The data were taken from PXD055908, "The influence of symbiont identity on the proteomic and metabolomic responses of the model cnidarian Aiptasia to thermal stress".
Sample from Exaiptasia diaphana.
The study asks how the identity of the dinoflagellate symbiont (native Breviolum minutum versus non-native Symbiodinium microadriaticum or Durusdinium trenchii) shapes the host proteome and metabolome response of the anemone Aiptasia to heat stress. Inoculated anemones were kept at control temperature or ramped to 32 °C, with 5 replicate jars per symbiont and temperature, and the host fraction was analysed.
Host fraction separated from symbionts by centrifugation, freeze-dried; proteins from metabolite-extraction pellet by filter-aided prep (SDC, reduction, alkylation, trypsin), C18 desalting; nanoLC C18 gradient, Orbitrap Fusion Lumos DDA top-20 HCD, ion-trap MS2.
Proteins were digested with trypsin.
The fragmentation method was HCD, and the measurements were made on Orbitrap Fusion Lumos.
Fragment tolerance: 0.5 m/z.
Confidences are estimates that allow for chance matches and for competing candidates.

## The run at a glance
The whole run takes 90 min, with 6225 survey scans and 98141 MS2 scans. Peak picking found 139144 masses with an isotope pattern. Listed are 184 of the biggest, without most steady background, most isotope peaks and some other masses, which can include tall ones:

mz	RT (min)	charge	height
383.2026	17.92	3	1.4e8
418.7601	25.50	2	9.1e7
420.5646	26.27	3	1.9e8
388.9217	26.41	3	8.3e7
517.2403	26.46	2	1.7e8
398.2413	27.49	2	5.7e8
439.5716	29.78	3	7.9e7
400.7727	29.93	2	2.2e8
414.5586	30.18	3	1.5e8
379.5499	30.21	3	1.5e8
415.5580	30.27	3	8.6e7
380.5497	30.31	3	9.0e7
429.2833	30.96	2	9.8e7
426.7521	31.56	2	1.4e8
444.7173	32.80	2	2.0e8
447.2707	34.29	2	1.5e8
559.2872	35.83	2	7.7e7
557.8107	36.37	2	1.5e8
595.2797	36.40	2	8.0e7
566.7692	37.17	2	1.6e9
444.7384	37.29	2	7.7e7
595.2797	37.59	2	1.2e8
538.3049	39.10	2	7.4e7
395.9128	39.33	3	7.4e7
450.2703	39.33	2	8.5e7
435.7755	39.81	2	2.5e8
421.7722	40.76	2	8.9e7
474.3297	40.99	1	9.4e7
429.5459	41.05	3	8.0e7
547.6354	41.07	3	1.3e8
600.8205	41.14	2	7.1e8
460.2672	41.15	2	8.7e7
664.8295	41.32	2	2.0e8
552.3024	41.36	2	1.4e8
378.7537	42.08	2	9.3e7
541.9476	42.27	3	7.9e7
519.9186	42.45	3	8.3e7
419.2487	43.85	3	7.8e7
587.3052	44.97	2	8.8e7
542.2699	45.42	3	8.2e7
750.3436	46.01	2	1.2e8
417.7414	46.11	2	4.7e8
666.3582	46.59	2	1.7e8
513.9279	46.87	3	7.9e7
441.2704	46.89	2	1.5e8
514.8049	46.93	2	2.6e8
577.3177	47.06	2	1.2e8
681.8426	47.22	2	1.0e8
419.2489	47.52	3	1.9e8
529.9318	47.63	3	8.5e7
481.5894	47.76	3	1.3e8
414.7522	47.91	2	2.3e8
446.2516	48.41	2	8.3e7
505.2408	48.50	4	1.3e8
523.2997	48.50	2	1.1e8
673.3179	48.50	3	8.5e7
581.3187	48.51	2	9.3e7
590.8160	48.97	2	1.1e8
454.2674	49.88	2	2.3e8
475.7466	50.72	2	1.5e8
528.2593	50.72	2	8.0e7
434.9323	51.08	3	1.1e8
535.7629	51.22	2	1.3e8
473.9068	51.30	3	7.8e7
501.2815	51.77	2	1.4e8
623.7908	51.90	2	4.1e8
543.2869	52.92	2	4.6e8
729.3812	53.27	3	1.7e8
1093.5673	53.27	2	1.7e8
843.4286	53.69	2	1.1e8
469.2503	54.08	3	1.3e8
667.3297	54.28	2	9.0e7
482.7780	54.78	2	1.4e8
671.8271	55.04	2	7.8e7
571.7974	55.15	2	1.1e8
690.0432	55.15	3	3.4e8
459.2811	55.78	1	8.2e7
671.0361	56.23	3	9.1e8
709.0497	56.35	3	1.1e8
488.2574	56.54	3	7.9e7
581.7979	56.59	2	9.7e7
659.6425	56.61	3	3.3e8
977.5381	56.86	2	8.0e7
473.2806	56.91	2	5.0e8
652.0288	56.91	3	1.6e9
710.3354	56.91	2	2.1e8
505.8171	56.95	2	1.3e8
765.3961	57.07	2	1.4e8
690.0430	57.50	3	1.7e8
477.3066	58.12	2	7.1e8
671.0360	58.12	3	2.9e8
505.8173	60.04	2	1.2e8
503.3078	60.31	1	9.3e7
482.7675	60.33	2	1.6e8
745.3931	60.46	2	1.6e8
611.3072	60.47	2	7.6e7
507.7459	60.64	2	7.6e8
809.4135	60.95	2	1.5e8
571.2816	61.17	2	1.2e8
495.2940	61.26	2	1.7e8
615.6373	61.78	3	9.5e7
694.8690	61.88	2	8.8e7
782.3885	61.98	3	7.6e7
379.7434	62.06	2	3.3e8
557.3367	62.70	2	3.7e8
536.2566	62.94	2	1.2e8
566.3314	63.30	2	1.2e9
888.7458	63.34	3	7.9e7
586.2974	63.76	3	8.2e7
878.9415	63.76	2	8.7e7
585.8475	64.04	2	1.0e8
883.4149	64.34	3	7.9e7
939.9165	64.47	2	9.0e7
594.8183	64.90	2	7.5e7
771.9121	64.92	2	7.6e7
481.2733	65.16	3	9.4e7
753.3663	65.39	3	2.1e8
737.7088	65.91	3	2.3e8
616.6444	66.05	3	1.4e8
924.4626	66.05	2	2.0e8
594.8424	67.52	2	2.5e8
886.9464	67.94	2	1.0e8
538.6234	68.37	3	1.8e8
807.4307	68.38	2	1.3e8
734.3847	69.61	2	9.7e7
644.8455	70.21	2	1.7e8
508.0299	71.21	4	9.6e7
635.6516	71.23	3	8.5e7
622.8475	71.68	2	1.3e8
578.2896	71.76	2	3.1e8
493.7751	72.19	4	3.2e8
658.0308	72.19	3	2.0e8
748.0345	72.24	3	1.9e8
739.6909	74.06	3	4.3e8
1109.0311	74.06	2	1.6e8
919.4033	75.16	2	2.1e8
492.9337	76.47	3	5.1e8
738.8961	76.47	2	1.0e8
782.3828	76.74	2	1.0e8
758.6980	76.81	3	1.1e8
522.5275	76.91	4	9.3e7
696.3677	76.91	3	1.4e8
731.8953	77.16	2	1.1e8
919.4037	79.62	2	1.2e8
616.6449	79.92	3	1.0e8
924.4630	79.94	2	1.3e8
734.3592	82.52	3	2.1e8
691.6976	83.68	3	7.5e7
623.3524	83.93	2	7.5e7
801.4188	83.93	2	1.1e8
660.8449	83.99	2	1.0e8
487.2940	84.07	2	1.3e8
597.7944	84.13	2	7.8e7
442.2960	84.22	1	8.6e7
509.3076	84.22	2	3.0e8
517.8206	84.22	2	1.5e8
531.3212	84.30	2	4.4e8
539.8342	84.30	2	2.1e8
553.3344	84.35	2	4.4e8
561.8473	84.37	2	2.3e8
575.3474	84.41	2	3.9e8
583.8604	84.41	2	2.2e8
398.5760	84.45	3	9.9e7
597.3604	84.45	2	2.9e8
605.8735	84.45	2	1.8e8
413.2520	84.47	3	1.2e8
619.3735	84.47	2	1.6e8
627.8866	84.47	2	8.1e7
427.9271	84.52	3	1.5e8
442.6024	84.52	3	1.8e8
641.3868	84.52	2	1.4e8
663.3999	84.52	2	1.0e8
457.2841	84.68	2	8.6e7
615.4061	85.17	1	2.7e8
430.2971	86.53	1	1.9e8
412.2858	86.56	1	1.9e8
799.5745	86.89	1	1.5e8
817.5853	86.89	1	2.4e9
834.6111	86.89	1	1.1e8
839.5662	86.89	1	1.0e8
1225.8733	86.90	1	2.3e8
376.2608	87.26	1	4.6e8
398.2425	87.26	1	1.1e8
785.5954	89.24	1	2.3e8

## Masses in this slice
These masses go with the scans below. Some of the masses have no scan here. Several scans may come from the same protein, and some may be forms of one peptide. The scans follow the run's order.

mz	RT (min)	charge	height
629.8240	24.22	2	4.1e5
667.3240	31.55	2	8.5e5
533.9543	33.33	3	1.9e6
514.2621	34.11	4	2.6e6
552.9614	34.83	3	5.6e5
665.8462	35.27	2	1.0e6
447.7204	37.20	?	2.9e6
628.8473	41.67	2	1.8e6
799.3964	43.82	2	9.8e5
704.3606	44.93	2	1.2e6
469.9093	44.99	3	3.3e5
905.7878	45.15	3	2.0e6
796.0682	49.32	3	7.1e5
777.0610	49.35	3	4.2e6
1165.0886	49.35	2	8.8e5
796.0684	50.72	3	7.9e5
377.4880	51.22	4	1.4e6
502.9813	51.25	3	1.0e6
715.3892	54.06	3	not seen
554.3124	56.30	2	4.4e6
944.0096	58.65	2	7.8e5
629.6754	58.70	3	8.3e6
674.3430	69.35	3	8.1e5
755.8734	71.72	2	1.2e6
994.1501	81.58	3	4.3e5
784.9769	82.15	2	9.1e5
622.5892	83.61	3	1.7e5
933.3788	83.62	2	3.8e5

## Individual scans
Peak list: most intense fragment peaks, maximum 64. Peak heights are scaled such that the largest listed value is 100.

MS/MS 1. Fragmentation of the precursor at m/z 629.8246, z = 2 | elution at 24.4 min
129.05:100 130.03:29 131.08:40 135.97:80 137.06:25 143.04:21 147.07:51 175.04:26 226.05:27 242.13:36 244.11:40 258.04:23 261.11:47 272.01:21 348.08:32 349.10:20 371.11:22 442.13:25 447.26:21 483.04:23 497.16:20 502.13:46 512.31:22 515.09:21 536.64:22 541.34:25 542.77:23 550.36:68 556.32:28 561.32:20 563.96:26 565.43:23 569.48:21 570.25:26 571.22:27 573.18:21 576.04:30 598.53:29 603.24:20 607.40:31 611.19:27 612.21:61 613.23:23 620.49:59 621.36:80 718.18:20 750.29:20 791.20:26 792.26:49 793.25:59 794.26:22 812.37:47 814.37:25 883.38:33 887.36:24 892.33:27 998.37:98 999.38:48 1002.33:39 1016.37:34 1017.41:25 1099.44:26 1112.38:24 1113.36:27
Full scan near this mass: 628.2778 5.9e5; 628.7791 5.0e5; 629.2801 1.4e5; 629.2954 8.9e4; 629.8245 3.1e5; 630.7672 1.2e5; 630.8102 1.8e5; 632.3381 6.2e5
Candidates:
#1 RLD[+57.0215]QLEADNK (45%)
#2 [+57.0215]-RLDQLEADNK (20%)
Same sequence; the site is what is uncertain.
From: Elongation factor 1-delta (A0A913WZJ5), if the peptide is right
Assigned peaks, taking the likeliest candidate:
147.07	y1+
261.11	y2+
447.26	y4+
576.04	y5+
442.13	b3+
570.25	b4+
812.37	b6+
883.38	b7+
998.37	b8+
1112.38	b9+
244.11	y2-NH3+
242.13	a2+
129.05	a1+ or y1-H2O+
620.49	precursor-H2O++
999.38	b8+ iso1

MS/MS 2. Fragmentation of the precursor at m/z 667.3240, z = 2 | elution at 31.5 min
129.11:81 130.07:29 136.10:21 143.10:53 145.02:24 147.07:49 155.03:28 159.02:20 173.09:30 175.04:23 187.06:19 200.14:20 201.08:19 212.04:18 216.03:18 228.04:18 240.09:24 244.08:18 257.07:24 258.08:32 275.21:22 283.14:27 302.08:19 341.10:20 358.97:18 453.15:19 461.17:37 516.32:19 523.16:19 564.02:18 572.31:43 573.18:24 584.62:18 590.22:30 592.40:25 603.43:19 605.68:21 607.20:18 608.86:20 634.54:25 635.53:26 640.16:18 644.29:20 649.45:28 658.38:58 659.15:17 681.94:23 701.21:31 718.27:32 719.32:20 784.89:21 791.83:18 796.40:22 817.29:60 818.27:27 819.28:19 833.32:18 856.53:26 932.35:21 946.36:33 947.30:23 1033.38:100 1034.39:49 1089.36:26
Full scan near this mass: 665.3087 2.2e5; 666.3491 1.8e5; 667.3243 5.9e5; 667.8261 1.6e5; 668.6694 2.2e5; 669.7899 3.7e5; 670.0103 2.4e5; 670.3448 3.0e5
Candidates:
#1 ATQSEVQEWQK (99%)
From: Serrate RNA effector molecule homolog (A0A913WYQ2)
Assigned peaks:
147.07	y1+
275.21	y2+
461.17	y3+
590.22	y4+
718.27	y5+
817.29	y6+
946.36	y7+
1033.38	y8+
173.09	b2+
129.11	y1-H2O+
257.07	y2-H2O+
258.08	y2-NH3+
701.21	y5-NH3+
155.03	b2-H2O+
283.14	b3-H2O+
145.02	a2+
658.38	precursor-H2O++
159.02	immonium W
818.27	y6+ iso1
947.30	y7+ iso1
1034.39	y8+ iso1

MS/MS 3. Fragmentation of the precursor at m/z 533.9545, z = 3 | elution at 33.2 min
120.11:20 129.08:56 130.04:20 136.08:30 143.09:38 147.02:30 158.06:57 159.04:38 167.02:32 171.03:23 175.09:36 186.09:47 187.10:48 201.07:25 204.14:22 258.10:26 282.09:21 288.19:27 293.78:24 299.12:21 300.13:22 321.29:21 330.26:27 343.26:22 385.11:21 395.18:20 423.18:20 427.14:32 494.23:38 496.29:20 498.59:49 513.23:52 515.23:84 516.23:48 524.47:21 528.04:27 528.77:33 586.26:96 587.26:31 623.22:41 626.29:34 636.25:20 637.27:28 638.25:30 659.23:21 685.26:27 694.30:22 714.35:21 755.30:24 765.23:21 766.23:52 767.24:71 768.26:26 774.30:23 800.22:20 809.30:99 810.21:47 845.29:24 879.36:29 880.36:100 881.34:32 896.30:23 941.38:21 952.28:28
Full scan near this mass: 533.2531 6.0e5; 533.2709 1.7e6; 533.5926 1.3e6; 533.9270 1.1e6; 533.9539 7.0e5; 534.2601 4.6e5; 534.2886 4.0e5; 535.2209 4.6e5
Candidates:
#1 RLDQLEADNKELR (99%)
From: Elongation factor 1-delta (A0A913WZJ5)
Assigned peaks:
175.09	y1+
288.19	y2+
659.23	y5+
330.26	y5++
774.30	y6+
845.29	y7+
423.18	y7++
385.11	b3+
513.23	b4+
626.29	b5+
755.30	b6+
941.38	b8+
496.29	b4-NH3+
129.08	a1+

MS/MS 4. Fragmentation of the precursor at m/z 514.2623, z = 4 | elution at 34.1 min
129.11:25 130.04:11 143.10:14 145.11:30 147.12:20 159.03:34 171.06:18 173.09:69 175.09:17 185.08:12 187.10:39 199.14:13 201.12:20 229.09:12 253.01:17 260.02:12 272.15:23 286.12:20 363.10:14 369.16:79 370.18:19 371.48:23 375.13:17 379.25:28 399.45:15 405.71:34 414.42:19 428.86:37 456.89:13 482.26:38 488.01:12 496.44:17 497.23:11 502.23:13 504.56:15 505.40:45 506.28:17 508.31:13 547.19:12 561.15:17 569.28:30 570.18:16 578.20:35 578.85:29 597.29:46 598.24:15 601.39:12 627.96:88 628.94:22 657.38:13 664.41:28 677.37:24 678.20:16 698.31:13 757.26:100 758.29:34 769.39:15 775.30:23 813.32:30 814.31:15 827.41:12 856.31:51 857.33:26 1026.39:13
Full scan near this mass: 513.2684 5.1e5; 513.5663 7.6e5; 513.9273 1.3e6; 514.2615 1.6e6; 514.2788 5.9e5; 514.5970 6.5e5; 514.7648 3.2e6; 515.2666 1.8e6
Candidates: not identified

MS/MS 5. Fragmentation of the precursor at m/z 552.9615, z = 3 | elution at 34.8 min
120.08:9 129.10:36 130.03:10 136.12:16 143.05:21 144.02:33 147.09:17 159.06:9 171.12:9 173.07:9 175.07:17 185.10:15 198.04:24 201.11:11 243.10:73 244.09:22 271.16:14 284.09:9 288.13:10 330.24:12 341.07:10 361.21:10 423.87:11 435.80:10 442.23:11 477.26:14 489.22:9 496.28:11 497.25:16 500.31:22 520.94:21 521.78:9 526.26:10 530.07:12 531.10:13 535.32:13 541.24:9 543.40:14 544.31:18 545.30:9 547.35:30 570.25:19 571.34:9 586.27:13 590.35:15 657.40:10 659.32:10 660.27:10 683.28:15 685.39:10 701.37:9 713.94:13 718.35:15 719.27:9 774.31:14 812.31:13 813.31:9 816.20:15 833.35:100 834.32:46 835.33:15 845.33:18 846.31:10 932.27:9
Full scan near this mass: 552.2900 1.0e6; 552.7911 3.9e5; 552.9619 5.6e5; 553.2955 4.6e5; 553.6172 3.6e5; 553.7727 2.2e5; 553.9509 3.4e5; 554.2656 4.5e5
Candidates:
#1 [+57.0215]-RLDQLEADNKELR (45%)
#2 RLD[+57.0215]QLEADNKELR (25%)
Same sequence; the site is what is uncertain.
From: Elongation factor 1-delta (A0A913WZJ5), if the peptide is right
Assigned peaks, taking the likeliest candidate:
175.07	y1+
288.13	y2+
659.32	y5+
774.31	y6+
845.33	y7+
544.31	y9++
570.25	b4+
683.28	b5+
812.31	b6+
685.39	b11++
271.16	y2-NH3+
442.23	b3+ or b7++
571.34	b4+ iso1
846.31	y7+ iso1

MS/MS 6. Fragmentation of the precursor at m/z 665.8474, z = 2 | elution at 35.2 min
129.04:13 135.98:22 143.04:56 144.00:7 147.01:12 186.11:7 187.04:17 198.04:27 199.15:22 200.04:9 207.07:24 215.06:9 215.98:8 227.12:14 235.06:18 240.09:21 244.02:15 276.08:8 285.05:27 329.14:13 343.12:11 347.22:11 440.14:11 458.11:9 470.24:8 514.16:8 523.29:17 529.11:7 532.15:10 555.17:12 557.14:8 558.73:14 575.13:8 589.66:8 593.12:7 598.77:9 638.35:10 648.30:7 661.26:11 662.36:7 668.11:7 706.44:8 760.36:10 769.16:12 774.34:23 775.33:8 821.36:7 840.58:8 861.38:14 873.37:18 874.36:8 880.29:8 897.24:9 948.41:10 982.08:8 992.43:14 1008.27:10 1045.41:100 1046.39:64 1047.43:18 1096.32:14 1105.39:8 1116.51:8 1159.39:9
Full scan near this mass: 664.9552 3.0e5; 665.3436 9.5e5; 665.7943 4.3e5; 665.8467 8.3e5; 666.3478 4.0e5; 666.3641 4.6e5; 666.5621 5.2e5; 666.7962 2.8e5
Candidates:
#1 DVNEVIEAGKEK (90%)
From: Large ribosomal subunit protein P2 (A0A913Y944)
Assigned peaks:
147.01	y1+
276.08	y2+
532.15	y5+
661.26	y6+
774.34	y7+
873.37	y8+
1116.51	y10+
558.73	y10++
215.06	b2+
329.14	b3+
458.11	b4+
557.14	b5+
129.04	y1-H2O+
514.16	y5-H2O+
440.14	b4-H2O+
187.04	a2+
529.11	a5+
775.33	y7+ iso1
874.36	y8+ iso1

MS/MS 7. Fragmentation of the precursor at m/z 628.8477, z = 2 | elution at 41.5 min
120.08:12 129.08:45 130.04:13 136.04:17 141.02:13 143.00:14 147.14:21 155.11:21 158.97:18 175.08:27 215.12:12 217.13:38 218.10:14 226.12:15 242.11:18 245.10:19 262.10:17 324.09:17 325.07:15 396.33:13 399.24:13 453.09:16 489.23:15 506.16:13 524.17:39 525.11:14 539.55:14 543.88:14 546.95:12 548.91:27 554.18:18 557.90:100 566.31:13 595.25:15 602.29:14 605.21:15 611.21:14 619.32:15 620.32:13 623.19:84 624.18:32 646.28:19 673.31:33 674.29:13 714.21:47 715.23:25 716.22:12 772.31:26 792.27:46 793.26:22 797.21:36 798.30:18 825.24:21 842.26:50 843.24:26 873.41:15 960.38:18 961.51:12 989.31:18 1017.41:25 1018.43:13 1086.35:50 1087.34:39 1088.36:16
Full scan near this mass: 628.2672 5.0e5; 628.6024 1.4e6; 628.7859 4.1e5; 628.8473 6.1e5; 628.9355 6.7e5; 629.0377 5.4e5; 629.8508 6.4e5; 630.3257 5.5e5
Candidates:
#1 AAPGSTVALAGVDK (99%)
From: Uncharacterized protein (A0A913X4A9)
Assigned peaks:
147.14	y1+
262.10	y2+
489.23	y5+
602.29	y6+
673.31	y7+
772.31	y8+
873.41	y9+
960.38	y10+
1017.41	y11+
557.90	y12++
143.00	b2+
129.08	y1-H2O+
245.10	y2-NH3+
566.31	b7-H2O+
674.29	y7+ iso1
961.51	y10+ iso1
1018.43	y11+ iso1

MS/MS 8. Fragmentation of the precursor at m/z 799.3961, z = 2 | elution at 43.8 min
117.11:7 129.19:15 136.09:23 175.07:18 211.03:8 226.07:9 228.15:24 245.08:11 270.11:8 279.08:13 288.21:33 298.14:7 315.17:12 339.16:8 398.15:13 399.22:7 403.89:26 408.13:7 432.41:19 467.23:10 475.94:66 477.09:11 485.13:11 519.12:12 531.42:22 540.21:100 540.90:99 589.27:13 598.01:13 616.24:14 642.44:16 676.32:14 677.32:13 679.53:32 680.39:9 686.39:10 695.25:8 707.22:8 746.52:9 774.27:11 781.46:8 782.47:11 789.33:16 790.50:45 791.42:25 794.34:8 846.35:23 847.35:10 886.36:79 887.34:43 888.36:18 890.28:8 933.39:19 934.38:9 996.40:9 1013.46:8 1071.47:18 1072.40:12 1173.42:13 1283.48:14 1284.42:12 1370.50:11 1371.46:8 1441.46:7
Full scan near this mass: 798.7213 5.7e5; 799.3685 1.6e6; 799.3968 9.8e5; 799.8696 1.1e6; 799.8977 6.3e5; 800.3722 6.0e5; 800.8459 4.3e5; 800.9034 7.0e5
Candidates:
#1 VQSPDGQPLSGEDIR (99%)
From: Uncharacterized protein (A0A913X4A9)
Assigned peaks:
175.07	y1+
288.21	y2+
589.27	y5+
676.32	y6+
789.33	y7+
886.36	y8+
1071.47	y10+
1283.48	y12+
642.44	y12++
1370.50	y13+
228.15	b2+
315.17	b3+
270.11	y2-H2O+
996.40	y9-H2O+
211.03	b2-NH3+
298.14	b3-NH3+
695.25	b7-NH3+
790.50	precursor-H2O++
887.34	y8+ iso1
1072.40	y10+ iso1
1284.42	y12+ iso1
1371.46	y13+ iso1

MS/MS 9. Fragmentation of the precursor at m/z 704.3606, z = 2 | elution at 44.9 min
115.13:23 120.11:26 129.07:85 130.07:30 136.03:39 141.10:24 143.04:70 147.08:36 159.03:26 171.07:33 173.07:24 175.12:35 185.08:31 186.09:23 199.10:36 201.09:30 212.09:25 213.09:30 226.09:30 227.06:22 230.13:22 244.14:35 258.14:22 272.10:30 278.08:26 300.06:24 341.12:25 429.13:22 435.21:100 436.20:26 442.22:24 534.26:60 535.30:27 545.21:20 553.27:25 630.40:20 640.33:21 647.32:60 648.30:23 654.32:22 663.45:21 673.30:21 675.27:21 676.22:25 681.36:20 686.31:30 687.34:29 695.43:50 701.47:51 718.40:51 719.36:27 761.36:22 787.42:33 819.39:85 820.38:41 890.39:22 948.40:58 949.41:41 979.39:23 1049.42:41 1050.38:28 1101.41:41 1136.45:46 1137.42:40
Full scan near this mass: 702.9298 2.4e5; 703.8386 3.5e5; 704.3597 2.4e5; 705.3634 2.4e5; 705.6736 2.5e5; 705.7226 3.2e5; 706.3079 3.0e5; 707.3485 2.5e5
Candidates:
#1 AAESTETAIVPYR (99%)
From: Uncharacterized protein (A0A913X4A9)
Assigned peaks:
175.12	y1+
435.21	y3+
534.26	y4+
647.32	y5+
718.40	y6+
819.39	y7+
948.40	y8+
1049.42	y9+
1136.45	y10+
143.04	b2+
272.10	b3+
761.36	b8+
630.40	y5-NH3+
341.12	b4-H2O+
442.22	b5-H2O+
115.13	a2+
244.14	a3+
695.43	precursor-H2O++
136.03	immonium Y
436.20	y3+ iso1
535.30	y4+ iso1
648.30	y5+ iso1
719.36	y6+ iso1
820.38	y7+ iso1
949.41	y8+ iso1
1050.38	y9+ iso1
1137.42	y10+ iso1

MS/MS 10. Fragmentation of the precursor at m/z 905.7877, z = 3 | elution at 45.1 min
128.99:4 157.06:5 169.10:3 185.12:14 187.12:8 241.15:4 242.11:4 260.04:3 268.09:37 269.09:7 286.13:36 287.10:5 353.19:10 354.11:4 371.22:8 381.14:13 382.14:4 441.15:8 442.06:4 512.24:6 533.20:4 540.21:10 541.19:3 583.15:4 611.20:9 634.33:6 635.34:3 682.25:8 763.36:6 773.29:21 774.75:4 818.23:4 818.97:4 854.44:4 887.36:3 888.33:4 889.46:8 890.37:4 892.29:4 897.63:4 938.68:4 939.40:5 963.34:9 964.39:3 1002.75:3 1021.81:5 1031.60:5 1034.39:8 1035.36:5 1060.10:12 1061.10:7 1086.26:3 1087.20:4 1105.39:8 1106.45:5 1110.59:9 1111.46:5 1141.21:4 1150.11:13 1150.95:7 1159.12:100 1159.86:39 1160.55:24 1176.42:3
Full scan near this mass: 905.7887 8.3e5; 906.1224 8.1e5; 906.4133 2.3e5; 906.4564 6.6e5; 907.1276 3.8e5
Candidates:
#1 LATIPTGGGAVAASGGSGGGAAAAEETKEEK (99%)
From: Large ribosomal subunit protein P2 (A0A913Y944)
Assigned peaks:
533.20	y4+
634.33	y5+
763.36	y6+
892.29	y7+
963.34	y8+
1034.39	y9+
1105.39	y10+
1176.42	y11+
774.75	y17++
818.23	y18++
889.46	y20++
1031.60	y24++
1060.10	y25++
1110.59	y26++
1159.12	y27++
773.29	y27+++
185.12	b2+
286.13	b3+
128.99	y1-H2O+
1150.11	y27-H2O++
268.09	b3-H2O+
381.14	b4-H2O+
157.06	a2+
371.22	a4+
682.25	y24-H2O+++ or y24-NH3+++
964.39	y8+ iso1
1035.36	y9+ iso1
1106.45	y10+ iso1

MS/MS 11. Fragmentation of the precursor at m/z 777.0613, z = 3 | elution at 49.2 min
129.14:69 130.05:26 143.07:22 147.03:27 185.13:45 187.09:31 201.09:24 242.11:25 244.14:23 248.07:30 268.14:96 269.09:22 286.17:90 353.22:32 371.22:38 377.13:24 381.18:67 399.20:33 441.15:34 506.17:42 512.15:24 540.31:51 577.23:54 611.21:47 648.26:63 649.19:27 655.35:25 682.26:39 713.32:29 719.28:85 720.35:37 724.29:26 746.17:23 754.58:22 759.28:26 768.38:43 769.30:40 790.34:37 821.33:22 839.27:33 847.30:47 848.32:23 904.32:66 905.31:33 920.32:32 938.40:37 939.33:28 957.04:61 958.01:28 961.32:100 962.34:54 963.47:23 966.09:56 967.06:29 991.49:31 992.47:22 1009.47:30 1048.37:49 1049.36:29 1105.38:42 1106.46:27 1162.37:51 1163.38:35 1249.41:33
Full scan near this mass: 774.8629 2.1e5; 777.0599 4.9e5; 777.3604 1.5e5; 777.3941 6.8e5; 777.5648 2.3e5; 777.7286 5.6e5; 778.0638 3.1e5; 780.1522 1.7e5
Compared with scan 10, the neutral mass is about 386.18 Da lighter. Shared peaks include that scan's b2+ and b3+. Shifted by that mass: that scan's y4+ to 147.03 (y1+ here), y5+ to 248.07 (y2+ here), y6+ to 377.13 (y3+ here), y7+ to 506.17 (y4+ here), y8+ to 577.23 (y5+ here).
Candidates:
#1 LATIPTGGGAVAASGGSGGGAAAAEETK (99%)
From: Large ribosomal subunit protein P2 (A0A913Y944)
Assigned peaks:
147.03	y1+
248.07	y2+
377.13	y3+
506.17	y4+
577.23	y5+
648.26	y6+
719.28	y7+
790.34	y8+
847.30	y9+
904.32	y10+
961.32	y11+
1048.37	y12+
1105.38	y13+
1162.37	y14+
1249.41	y15+
746.17	y18++
966.09	y24++
185.13	b2+
286.17	b3+
399.20	b4+
768.38	b9+
839.27	b10+
938.40	b11+
1009.47	b12+
713.32	b18++
381.18	b4-H2O+
821.33	b10-H2O+
991.49	b12-H2O+
649.19	y6+ iso1
720.35	y7+ iso1
848.32	y9+ iso1
905.31	y10+ iso1
939.33	b11+ iso1
962.34	y11+ iso1
992.47	b12-H2O+ iso1
1049.36	y12+ iso1
1106.46	y13+ iso1
1163.38	y14+ iso1

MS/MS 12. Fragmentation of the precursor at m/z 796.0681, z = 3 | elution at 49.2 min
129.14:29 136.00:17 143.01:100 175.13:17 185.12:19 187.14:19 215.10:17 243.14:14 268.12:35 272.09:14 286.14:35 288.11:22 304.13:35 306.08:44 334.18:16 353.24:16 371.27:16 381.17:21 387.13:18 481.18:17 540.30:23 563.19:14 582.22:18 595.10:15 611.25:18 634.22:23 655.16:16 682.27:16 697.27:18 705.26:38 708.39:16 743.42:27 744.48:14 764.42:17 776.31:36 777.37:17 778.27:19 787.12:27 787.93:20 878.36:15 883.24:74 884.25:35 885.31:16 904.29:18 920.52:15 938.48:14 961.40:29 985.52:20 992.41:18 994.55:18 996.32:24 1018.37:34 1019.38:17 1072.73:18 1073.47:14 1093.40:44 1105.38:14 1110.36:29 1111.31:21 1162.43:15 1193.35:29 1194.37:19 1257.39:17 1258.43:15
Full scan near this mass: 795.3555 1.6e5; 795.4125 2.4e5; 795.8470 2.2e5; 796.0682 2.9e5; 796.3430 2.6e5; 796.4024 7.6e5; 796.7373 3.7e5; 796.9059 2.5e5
Candidates:
#1 LATIPTGGGAVAASGGSGGGAAAAE[+57.0215]ETK (20%)
#2 LATIPTGGGAVAASGGSGGGAAAAEE[+57.0215]TK (20%)
Same sequence; the site is what is uncertain.
From: Large ribosomal subunit protein P2 (A0A913Y944), if the peptide is right
Assigned peaks, taking the likeliest candidate:
563.19	y4+
634.22	y5+
705.26	y6+
353.24	y6++
776.31	y7+
904.29	y9+
961.40	y10+
481.18	y10++
1018.37	y11+
1105.38	y12+
1162.43	y13+
994.55	y24++
185.12	b2+
286.14	b3+
938.48	b11+
985.52	y24-H2O++
268.12	b3-H2O+
381.17	b4-H2O+
920.52	b11-H2O+
777.37	y7+ iso1
1019.38	y11+ iso1

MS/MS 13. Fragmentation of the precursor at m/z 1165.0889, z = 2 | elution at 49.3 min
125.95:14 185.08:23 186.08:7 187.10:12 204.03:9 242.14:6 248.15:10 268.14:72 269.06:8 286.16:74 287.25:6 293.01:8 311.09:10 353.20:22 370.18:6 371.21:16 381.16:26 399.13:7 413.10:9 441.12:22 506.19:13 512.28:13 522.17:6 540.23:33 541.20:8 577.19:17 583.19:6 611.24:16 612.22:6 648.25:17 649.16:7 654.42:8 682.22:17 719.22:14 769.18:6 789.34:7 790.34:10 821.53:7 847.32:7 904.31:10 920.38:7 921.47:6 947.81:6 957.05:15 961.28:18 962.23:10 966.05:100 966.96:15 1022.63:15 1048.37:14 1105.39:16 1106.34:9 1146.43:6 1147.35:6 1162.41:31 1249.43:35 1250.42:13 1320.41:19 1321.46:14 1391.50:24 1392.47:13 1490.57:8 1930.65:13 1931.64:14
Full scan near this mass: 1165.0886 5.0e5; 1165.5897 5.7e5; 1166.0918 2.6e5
Same neutral mass as scan 11, in a different charge state and at about the same time. Shared peaks include that scan's y9+, y10+, y11+, y12+, y13+, y14+, y15+ and y24++.
Candidates:
#1 LATIPTGGGAVAASGGSGGGAAAAEETK (99%)
From: Large ribosomal subunit protein P2 (A0A913Y944)
Assigned peaks:
248.15	y2+
506.19	y4+
577.19	y5+
648.25	y6+
719.22	y7+
790.34	y8+
847.32	y9+
904.31	y10+
961.28	y11+
1048.37	y12+
1105.39	y13+
1162.41	y14+
1249.43	y15+
1320.41	y16+
1391.50	y17+
1490.57	y18+
1930.65	y24+
966.05	y24++
1022.63	y25++
185.08	b2+
286.16	b3+
399.13	b4+
654.42	b7+
957.05	y24-H2O++
268.14	b3-H2O+
381.16	b4-H2O+
821.53	b10-H2O+
920.38	b11-H2O+
371.21	a4+
649.16	y6+ iso1
962.23	y11+ iso1
1106.34	y13+ iso1
1250.42	y15+ iso1
1321.46	y16+ iso1
1392.47	y17+ iso1
1931.64	y24+ iso1

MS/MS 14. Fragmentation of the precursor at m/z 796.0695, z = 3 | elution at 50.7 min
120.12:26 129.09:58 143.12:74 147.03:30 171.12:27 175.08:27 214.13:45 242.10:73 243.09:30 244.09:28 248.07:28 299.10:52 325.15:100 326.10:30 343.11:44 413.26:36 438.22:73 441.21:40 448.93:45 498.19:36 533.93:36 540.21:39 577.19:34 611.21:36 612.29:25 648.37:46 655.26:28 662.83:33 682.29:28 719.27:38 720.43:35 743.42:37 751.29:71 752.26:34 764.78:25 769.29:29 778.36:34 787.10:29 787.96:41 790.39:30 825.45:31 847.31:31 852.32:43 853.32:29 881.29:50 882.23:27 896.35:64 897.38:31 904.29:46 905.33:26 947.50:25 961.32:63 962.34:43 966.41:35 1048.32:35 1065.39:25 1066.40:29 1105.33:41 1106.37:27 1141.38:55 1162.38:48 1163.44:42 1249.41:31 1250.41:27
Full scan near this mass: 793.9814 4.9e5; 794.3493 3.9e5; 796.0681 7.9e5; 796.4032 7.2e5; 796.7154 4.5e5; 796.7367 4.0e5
Relative to scan 13, the neutral mass is about 57.02 Da heavier. Shared peaks include that scan's y9+, y10+, y11+, y12+, y13+, y14+, y15+ and y24++. Shifted by that mass: that scan's b2+ to 242.10, b3+ to 343.11.
Candidates:
#1 [+57.0215]-LATIPTGGGAVAASGGSGGGAAAAEETK (80%)
From: Large ribosomal subunit protein P2 (A0A913Y944), if the peptide is right
Assigned peaks:
147.03	y1+
248.07	y2+
577.19	y5+
719.27	y7+
847.31	y9+
904.29	y10+
961.32	y11+
1048.32	y12+
1105.33	y13+
1162.38	y14+
1249.41	y15+
966.41	y24++
171.12	b1+
242.10	b2+
343.11	b3+
896.35	b10+
1066.40	b12+
214.13	a2+
825.45	b21-H2O++ or b9+
897.38	b10+ iso1
962.34	y11+ iso1
1106.37	y13+ iso1
1163.44	y14+ iso1
1250.41	y15+ iso1

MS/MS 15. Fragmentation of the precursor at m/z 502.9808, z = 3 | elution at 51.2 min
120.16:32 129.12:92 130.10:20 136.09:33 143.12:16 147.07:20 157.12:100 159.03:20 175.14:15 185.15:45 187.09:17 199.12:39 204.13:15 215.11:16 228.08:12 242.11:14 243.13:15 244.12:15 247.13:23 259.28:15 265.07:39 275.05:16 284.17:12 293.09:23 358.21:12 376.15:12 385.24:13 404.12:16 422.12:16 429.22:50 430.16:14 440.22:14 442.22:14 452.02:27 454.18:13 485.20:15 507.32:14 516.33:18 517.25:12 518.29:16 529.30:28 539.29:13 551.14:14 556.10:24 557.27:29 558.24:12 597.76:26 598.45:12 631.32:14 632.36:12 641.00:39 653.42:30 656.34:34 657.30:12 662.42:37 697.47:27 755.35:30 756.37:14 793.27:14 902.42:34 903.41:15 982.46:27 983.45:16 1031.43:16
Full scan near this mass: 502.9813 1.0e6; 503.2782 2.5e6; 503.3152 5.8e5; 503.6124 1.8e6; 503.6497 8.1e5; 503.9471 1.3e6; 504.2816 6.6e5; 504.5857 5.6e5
Candidates:
#1 IIGIKPDLKPLDGK (99%)
From: Uncharacterized protein (A0A913X4A9)
Assigned peaks:
147.07	y1+
204.13	y2+
529.30	y5+
265.07	y5++
982.46	y9+
556.10	y10++
641.00	y12++
697.47	y13++
284.17	b3+
129.12	y1-H2O+
187.09	y2-NH3+
507.32	b5-H2O+
199.12	a2+
983.45	y9+ iso1

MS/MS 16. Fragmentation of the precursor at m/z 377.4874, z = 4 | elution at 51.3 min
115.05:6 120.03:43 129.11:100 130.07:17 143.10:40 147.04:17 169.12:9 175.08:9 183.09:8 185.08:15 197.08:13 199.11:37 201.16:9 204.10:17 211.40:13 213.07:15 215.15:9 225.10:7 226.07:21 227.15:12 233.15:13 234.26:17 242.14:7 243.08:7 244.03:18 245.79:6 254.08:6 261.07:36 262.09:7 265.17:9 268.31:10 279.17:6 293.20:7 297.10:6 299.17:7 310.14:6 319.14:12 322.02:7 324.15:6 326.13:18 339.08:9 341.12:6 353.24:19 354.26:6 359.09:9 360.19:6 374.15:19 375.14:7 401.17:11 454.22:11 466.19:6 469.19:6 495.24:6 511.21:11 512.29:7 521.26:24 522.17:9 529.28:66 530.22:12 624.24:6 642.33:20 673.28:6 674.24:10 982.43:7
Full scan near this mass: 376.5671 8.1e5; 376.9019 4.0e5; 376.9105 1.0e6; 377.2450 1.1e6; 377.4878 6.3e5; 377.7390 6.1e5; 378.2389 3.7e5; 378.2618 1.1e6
Same neutral mass as scan 15, in a different charge state and at about the same time. Shared peaks include scan 15's y1+, y2+, y5+, y5++ and y9+.
Candidates:
#1 IIGIKPDLKPLDGK (99%)
From: Uncharacterized protein (A0A913X4A9)
Assigned peaks:
147.04	y1+
204.10	y2+
319.14	y3+
529.28	y5+
265.17	y5++
982.43	y9+
143.10	b3++
129.11	y1-H2O+
511.21	y5-H2O+
199.11	a2+
530.22	y5+ iso1

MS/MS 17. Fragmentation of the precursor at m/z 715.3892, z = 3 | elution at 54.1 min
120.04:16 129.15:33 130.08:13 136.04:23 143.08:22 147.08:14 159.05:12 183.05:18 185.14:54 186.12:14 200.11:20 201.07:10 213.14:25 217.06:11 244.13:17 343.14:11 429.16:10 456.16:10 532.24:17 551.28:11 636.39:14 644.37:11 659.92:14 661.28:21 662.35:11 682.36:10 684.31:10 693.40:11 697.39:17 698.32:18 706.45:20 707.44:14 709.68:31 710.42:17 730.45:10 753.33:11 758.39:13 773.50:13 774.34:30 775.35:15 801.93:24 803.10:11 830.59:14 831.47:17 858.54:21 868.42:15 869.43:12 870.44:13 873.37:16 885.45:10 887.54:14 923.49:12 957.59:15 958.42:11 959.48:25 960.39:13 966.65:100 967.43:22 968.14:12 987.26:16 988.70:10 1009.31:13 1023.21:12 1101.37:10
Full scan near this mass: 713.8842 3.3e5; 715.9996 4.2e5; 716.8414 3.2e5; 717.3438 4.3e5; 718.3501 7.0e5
Against scan 6, this peptide measures about 813.47 Da heavier. Recurring here: that scan's y1+, y5+, y6+, y7+ and y8+.
Candidates:
#1 VISELSGKDVNEVIEAGKEK (99%)
From: Large ribosomal subunit protein P2 (A0A913Y944)
Assigned peaks:
147.08	y1+
532.24	y5+
661.28	y6+
774.34	y7+
873.37	y8+
758.39	y14++
801.93	y15++
858.54	y16++
966.65	y18++
1023.21	y19++
213.14	b2+
429.16	b4+
636.39	b12++
129.15	y1-H2O+
185.14	a2+
709.68	precursor-H2O+++
662.35	y6+ iso1
775.35	y7+ iso1

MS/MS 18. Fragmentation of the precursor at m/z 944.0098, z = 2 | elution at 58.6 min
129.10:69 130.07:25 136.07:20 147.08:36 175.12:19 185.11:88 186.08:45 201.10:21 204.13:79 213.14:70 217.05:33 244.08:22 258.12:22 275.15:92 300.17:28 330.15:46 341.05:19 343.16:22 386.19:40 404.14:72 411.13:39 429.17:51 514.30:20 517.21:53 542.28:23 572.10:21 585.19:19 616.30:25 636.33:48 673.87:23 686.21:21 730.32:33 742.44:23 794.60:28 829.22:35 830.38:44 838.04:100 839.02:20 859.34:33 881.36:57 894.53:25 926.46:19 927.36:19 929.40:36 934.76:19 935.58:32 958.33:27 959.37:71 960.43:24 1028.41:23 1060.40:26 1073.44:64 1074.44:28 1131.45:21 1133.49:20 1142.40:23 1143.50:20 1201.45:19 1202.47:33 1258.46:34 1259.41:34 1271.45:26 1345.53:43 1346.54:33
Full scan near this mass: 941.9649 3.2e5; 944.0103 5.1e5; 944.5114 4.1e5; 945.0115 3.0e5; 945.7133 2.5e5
Relative to scan 17, this peptide measures about 257.14 Da lighter. The peaks in common include scan 17's b2+, b4+, b12++ and y1+. Moved by the same mass, divided by the ion's charge: scan 17's y5+ to 275.15 (y3+ here), y6+ to 404.14 (y4+ here), y7+ to 517.21 (y5+ here), y8+ to 616.30 (y6+ here), y16++ to 730.32 (y14++ here).
Candidates:
#1 VISELSGKDVNEVIEAGK (99%)
From: Large ribosomal subunit protein P2 (A0A913Y944)
Assigned peaks:
147.08	y1+
204.13	y2+
275.15	y3+
404.14	y4+
517.21	y5+
616.30	y6+
859.34	y8+
958.33	y9+
1073.44	y10+
1201.45	y11+
1258.46	y12+
1345.53	y13+
730.32	y14++
794.60	y15++
838.04	y16++
894.53	y17++
213.14	b2+
300.17	b3+
429.17	b4+
542.28	b5+
686.21	b7+
929.40	b9+
1028.41	b10+
1142.40	b11+
1271.45	b12+
636.33	b12++
742.44	b14++
129.10	y1-H2O+
258.12	y3-NH3+
411.13	b4-H2O+
185.11	a2+
514.30	a5+
934.76	precursor-H2O++
1074.44	y10+ iso1
1143.50	b11+ iso1
1259.41	y12+ iso1
1346.54	y13+ iso1

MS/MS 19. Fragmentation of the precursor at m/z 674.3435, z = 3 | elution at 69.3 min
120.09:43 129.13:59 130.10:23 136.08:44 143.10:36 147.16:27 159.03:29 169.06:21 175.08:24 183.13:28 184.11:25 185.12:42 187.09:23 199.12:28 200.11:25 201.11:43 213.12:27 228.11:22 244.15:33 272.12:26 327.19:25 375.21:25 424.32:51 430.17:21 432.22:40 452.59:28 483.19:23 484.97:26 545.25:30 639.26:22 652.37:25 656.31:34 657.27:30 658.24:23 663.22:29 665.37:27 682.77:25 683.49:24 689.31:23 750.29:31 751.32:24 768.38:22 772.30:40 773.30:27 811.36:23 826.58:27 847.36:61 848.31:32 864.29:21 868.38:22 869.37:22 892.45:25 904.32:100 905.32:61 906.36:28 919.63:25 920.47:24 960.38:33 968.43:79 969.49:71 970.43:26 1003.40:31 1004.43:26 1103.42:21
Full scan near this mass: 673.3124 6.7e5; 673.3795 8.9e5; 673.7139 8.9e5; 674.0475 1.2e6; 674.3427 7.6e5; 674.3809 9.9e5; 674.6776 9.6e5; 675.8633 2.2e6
Candidates:
#1 VLNFLTSQDVGPSNYNPR (99%)
From: Uncharacterized protein (A0A913X4A9)
Assigned peaks:
175.08	y1+
272.12	y2+
663.22	y5+
750.29	y6+
847.36	y7+
424.32	y7++
904.32	y8+
1003.40	y9+
213.12	b2+
327.19	b3+
185.12	a2+
120.09	immonium F
136.08	immonium Y
848.31	y7+ iso1
905.32	y8+ iso1

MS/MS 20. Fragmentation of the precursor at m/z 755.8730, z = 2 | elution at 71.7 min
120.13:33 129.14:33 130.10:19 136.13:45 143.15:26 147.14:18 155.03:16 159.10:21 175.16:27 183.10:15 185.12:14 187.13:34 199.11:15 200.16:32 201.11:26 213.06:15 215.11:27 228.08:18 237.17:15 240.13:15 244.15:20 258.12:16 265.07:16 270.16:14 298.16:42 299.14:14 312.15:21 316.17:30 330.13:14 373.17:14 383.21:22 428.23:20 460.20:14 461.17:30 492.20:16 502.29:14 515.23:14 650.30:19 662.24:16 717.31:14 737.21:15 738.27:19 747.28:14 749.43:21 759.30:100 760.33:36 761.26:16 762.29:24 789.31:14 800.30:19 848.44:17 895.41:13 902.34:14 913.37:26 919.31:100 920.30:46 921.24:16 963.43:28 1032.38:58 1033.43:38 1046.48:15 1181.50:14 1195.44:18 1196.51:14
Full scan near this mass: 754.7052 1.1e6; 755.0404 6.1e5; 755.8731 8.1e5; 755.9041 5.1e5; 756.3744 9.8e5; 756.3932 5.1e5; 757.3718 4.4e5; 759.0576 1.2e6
Candidates:
#1 DVTYLC[+57.0215]PFSGPVR (99%)
From: phosphatidylinositol-3,5-bisphosphate 3-phosphatase (A0A913Y6S5)
Assigned peaks:
175.16	y1+
428.23	y4+
515.23	y5+
662.24	y6+
759.30	y7+
919.31	y8+
460.20	y8++
1032.38	y9+
1195.44	y10+
215.11	b2+
316.17	b3+
902.34	y8-NH3+
298.16	b3-H2O+
461.17	b4-H2O+
187.13	a2+
120.13	immonium F
136.13	immonium Y
760.33	y7+ iso1
920.30	y8+ iso1
1033.43	y9+ iso1
1196.51	y10+ iso1

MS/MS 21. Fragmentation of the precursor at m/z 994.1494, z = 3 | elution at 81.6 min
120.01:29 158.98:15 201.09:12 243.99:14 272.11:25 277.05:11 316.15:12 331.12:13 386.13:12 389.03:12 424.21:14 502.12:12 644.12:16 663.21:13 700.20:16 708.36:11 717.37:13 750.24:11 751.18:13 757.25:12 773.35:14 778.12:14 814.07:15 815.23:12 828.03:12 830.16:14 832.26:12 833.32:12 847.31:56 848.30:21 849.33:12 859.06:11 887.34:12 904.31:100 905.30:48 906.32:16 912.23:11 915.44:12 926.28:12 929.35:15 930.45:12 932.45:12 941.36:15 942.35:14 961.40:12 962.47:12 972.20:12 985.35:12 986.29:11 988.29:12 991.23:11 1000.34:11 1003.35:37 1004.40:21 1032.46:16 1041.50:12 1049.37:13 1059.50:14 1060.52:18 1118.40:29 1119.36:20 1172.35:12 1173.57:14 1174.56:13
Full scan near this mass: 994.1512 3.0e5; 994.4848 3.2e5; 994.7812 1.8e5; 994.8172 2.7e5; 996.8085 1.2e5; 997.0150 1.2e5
Against scan 19, this peptide measures about 959.42 Da heavier. Shared peaks include that scan's y2+, y5+, y6+, y7+, y7++, y8+ and y9+.
Candidates:
#1 SADDLTNDKVLNFLTSQDVGPSNYNPR (99%)
From: Uncharacterized protein (A0A913X4A9)
Assigned peaks:
272.11	y2+
386.13	y3+
663.21	y5+
750.24	y6+
847.31	y7+
424.21	y7++
904.31	y8+
1003.35	y9+
1118.40	y10+
961.40	y17++
158.98	b2+
389.03	b4+
502.12	b5+
832.26	b8+
1059.50	b10+
887.34	y8-NH3+
985.35	y9-H2O+
700.20	b7-NH3+
708.36	b13-H2O++
988.29	precursor-H2O+++
120.01	immonium F
848.30	y7+ iso1
905.30	y8+ iso1
1004.40	y9+ iso1
1119.36	y10+ iso1

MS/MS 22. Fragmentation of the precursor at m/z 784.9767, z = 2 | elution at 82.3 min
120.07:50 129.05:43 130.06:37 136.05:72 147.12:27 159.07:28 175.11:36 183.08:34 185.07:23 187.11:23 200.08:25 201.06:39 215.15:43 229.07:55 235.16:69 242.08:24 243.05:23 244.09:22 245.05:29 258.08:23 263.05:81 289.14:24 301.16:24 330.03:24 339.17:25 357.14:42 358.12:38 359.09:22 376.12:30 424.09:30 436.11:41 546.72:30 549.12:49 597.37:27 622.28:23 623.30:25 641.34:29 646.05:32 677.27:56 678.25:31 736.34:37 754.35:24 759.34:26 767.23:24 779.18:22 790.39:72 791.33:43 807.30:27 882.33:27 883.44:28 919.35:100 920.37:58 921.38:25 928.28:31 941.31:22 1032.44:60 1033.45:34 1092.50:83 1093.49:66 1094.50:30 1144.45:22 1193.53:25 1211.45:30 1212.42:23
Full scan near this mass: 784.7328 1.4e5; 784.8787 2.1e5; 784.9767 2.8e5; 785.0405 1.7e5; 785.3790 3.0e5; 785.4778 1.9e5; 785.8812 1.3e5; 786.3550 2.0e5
Candidates:
#1 YVITPIQLGNIPLK (99%)
From: Uncharacterized protein (A0A913X4A9)
Assigned peaks:
147.12	y1+
357.14	y3+
641.34	y6+
754.35	y7+
882.33	y8+
1092.50	y10+
546.72	y10++
1193.53	y11+
597.37	y11++
263.05	b2+
376.12	b3+
928.28	b8+
129.05	y1-H2O+
242.08	y2-H2O+
339.17	y3-H2O+
623.30	y6-H2O+
245.05	b2-H2O+
235.16	a2+
1093.49	y10+ iso1

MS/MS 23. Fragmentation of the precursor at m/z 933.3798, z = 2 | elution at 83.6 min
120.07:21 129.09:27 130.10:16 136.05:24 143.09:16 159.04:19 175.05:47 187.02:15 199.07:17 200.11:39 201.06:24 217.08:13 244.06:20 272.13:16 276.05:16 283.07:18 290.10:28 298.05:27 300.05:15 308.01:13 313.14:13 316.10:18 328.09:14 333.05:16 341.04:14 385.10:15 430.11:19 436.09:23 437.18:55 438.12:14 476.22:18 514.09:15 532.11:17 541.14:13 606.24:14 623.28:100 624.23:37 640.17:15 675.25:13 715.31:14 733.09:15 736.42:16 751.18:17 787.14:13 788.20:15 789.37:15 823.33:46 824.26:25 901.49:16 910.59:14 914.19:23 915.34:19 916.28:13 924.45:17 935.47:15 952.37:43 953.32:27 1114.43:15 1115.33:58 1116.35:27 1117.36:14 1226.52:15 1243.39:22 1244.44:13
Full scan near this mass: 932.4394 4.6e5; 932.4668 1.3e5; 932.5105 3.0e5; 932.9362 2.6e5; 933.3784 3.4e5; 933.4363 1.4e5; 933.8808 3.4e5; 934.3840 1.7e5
Candidates:
#1 [+42.0106]-GSEC[+57.0215]M[+15.9949]QYESIWFDR (99%)
From: Elongation factor 1-delta (A0A913WZJ5)
Assigned peaks:
175.05	y1+
290.10	y2+
437.18	y3+
623.28	y4+
736.42	y5+
823.33	y6+
952.37	y7+
1115.33	y8+
187.02	b2+
316.10	b3+
476.22	b4+
751.18	b6+
914.19	b7+
1243.39	b10+
606.24	y4-NH3+
1226.52	y9-NH3+
298.05	b3-H2O+
733.09	b6-H2O+
924.45	precursor-H2O++
120.07	immonium F
136.05	immonium Y
438.12	y3+ iso1
624.23	y4+ iso1
824.26	y6+ iso1
953.32	y7+ iso1
1116.35	y8+ iso1
1244.44	b10+ iso1

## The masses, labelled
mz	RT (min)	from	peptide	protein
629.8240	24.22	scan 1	RLD[+57.0215]QLEADNK (only a guess)	Elongation factor 1-delta (A0A913WZJ5), if the peptide is right
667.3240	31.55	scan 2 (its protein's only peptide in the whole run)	ATQSEVQEWQK	Serrate RNA effector molecule homolog (A0A913WYQ2) (rests on one peptide)
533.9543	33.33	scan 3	RLDQLEADNKELR	Elongation factor 1-delta (A0A913WZJ5)
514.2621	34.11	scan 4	unknown	-
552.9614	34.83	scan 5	[+57.0215]-RLDQLEADNKELR (only a guess)	Elongation factor 1-delta (A0A913WZJ5), if the peptide is right
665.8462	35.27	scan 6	DVNEVIEAGKEK	Large ribosomal subunit protein P2 (A0A913Y944)
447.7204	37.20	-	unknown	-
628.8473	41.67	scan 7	AAPGSTVALAGVDK	Uncharacterized protein (A0A913X4A9)
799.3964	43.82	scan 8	VQSPDGQPLSGEDIR	Uncharacterized protein (A0A913X4A9)
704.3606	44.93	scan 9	AAESTETAIVPYR	Uncharacterized protein (A0A913X4A9)
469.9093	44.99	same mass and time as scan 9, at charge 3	AAESTETAIVPYR	Uncharacterized protein (A0A913X4A9)
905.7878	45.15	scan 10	LATIPTGGGAVAASGGSGGGAAAAEETKEEK	Large ribosomal subunit protein P2 (A0A913Y944)
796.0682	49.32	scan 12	LATIPTGGGAVAASGGSGGGAAAAE[+57.0215]ETK (only a guess)	Large ribosomal subunit protein P2 (A0A913Y944), if the peptide is right
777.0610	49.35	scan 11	LATIPTGGGAVAASGGSGGGAAAAEETK	Large ribosomal subunit protein P2 (A0A913Y944)
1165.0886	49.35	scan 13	LATIPTGGGAVAASGGSGGGAAAAEETK	Large ribosomal subunit protein P2 (A0A913Y944)
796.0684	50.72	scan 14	[+57.0215]-LATIPTGGGAVAASGGSGGGAAAAEETK (uncertain)	Large ribosomal subunit protein P2 (A0A913Y944), if the peptide is right
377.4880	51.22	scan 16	IIGIKPDLKPLDGK	Uncharacterized protein (A0A913X4A9)
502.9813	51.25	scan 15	IIGIKPDLKPLDGK	Uncharacterized protein (A0A913X4A9)
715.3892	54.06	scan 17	VISELSGKDVNEVIEAGKEK	Large ribosomal subunit protein P2 (A0A913Y944)
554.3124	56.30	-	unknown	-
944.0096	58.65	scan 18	VISELSGKDVNEVIEAGK	Large ribosomal subunit protein P2 (A0A913Y944)
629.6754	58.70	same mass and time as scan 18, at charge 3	VISELSGKDVNEVIEAGK	Large ribosomal subunit protein P2 (A0A913Y944)
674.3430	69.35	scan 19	VLNFLTSQDVGPSNYNPR	Uncharacterized protein (A0A913X4A9)
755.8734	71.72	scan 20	DVTYLC[+57.0215]PFSGPVR	phosphatidylinositol-3,5-bisphosphate 3-phosphatase (A0A913Y6S5)
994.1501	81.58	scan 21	SADDLTNDKVLNFLTSQDVGPSNYNPR	Uncharacterized protein (A0A913X4A9)
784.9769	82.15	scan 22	YVITPIQLGNIPLK	Uncharacterized protein (A0A913X4A9)
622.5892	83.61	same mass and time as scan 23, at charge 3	[+42.0106]-GSEC[+57.0215]M[+15.9949]QYESIWFDR	Elongation factor 1-delta (A0A913WZJ5)
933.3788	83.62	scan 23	[+42.0106]-GSEC[+57.0215]M[+15.9949]QYESIWFDR	Elongation factor 1-delta (A0A913WZJ5)

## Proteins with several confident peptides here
- Scans 3 and 23: 2 peptides of Elongation factor 1-delta (A0A913WZJ5). These scans cover residues 2-15 and 130-142 of its 324 residues. Scans 1 and 5 may belong here too.
- Scans 6, 10, 11, 13, 17 and 18: 5 peptides of Large ribosomal subunit protein P2 (A0A913Y944). These scans cover residues 42-92 of its 113 residues. Scans 12 and 14 may belong here too.
- Scans 7, 8, 9, 15, 16, 19, 21 and 22: 7 peptides of Uncharacterized protein (A0A913X4A9). These scans cover residues 146-159, 330-342, 367-381, 647-660, 667-693 and 944-957 of its 1709 residues.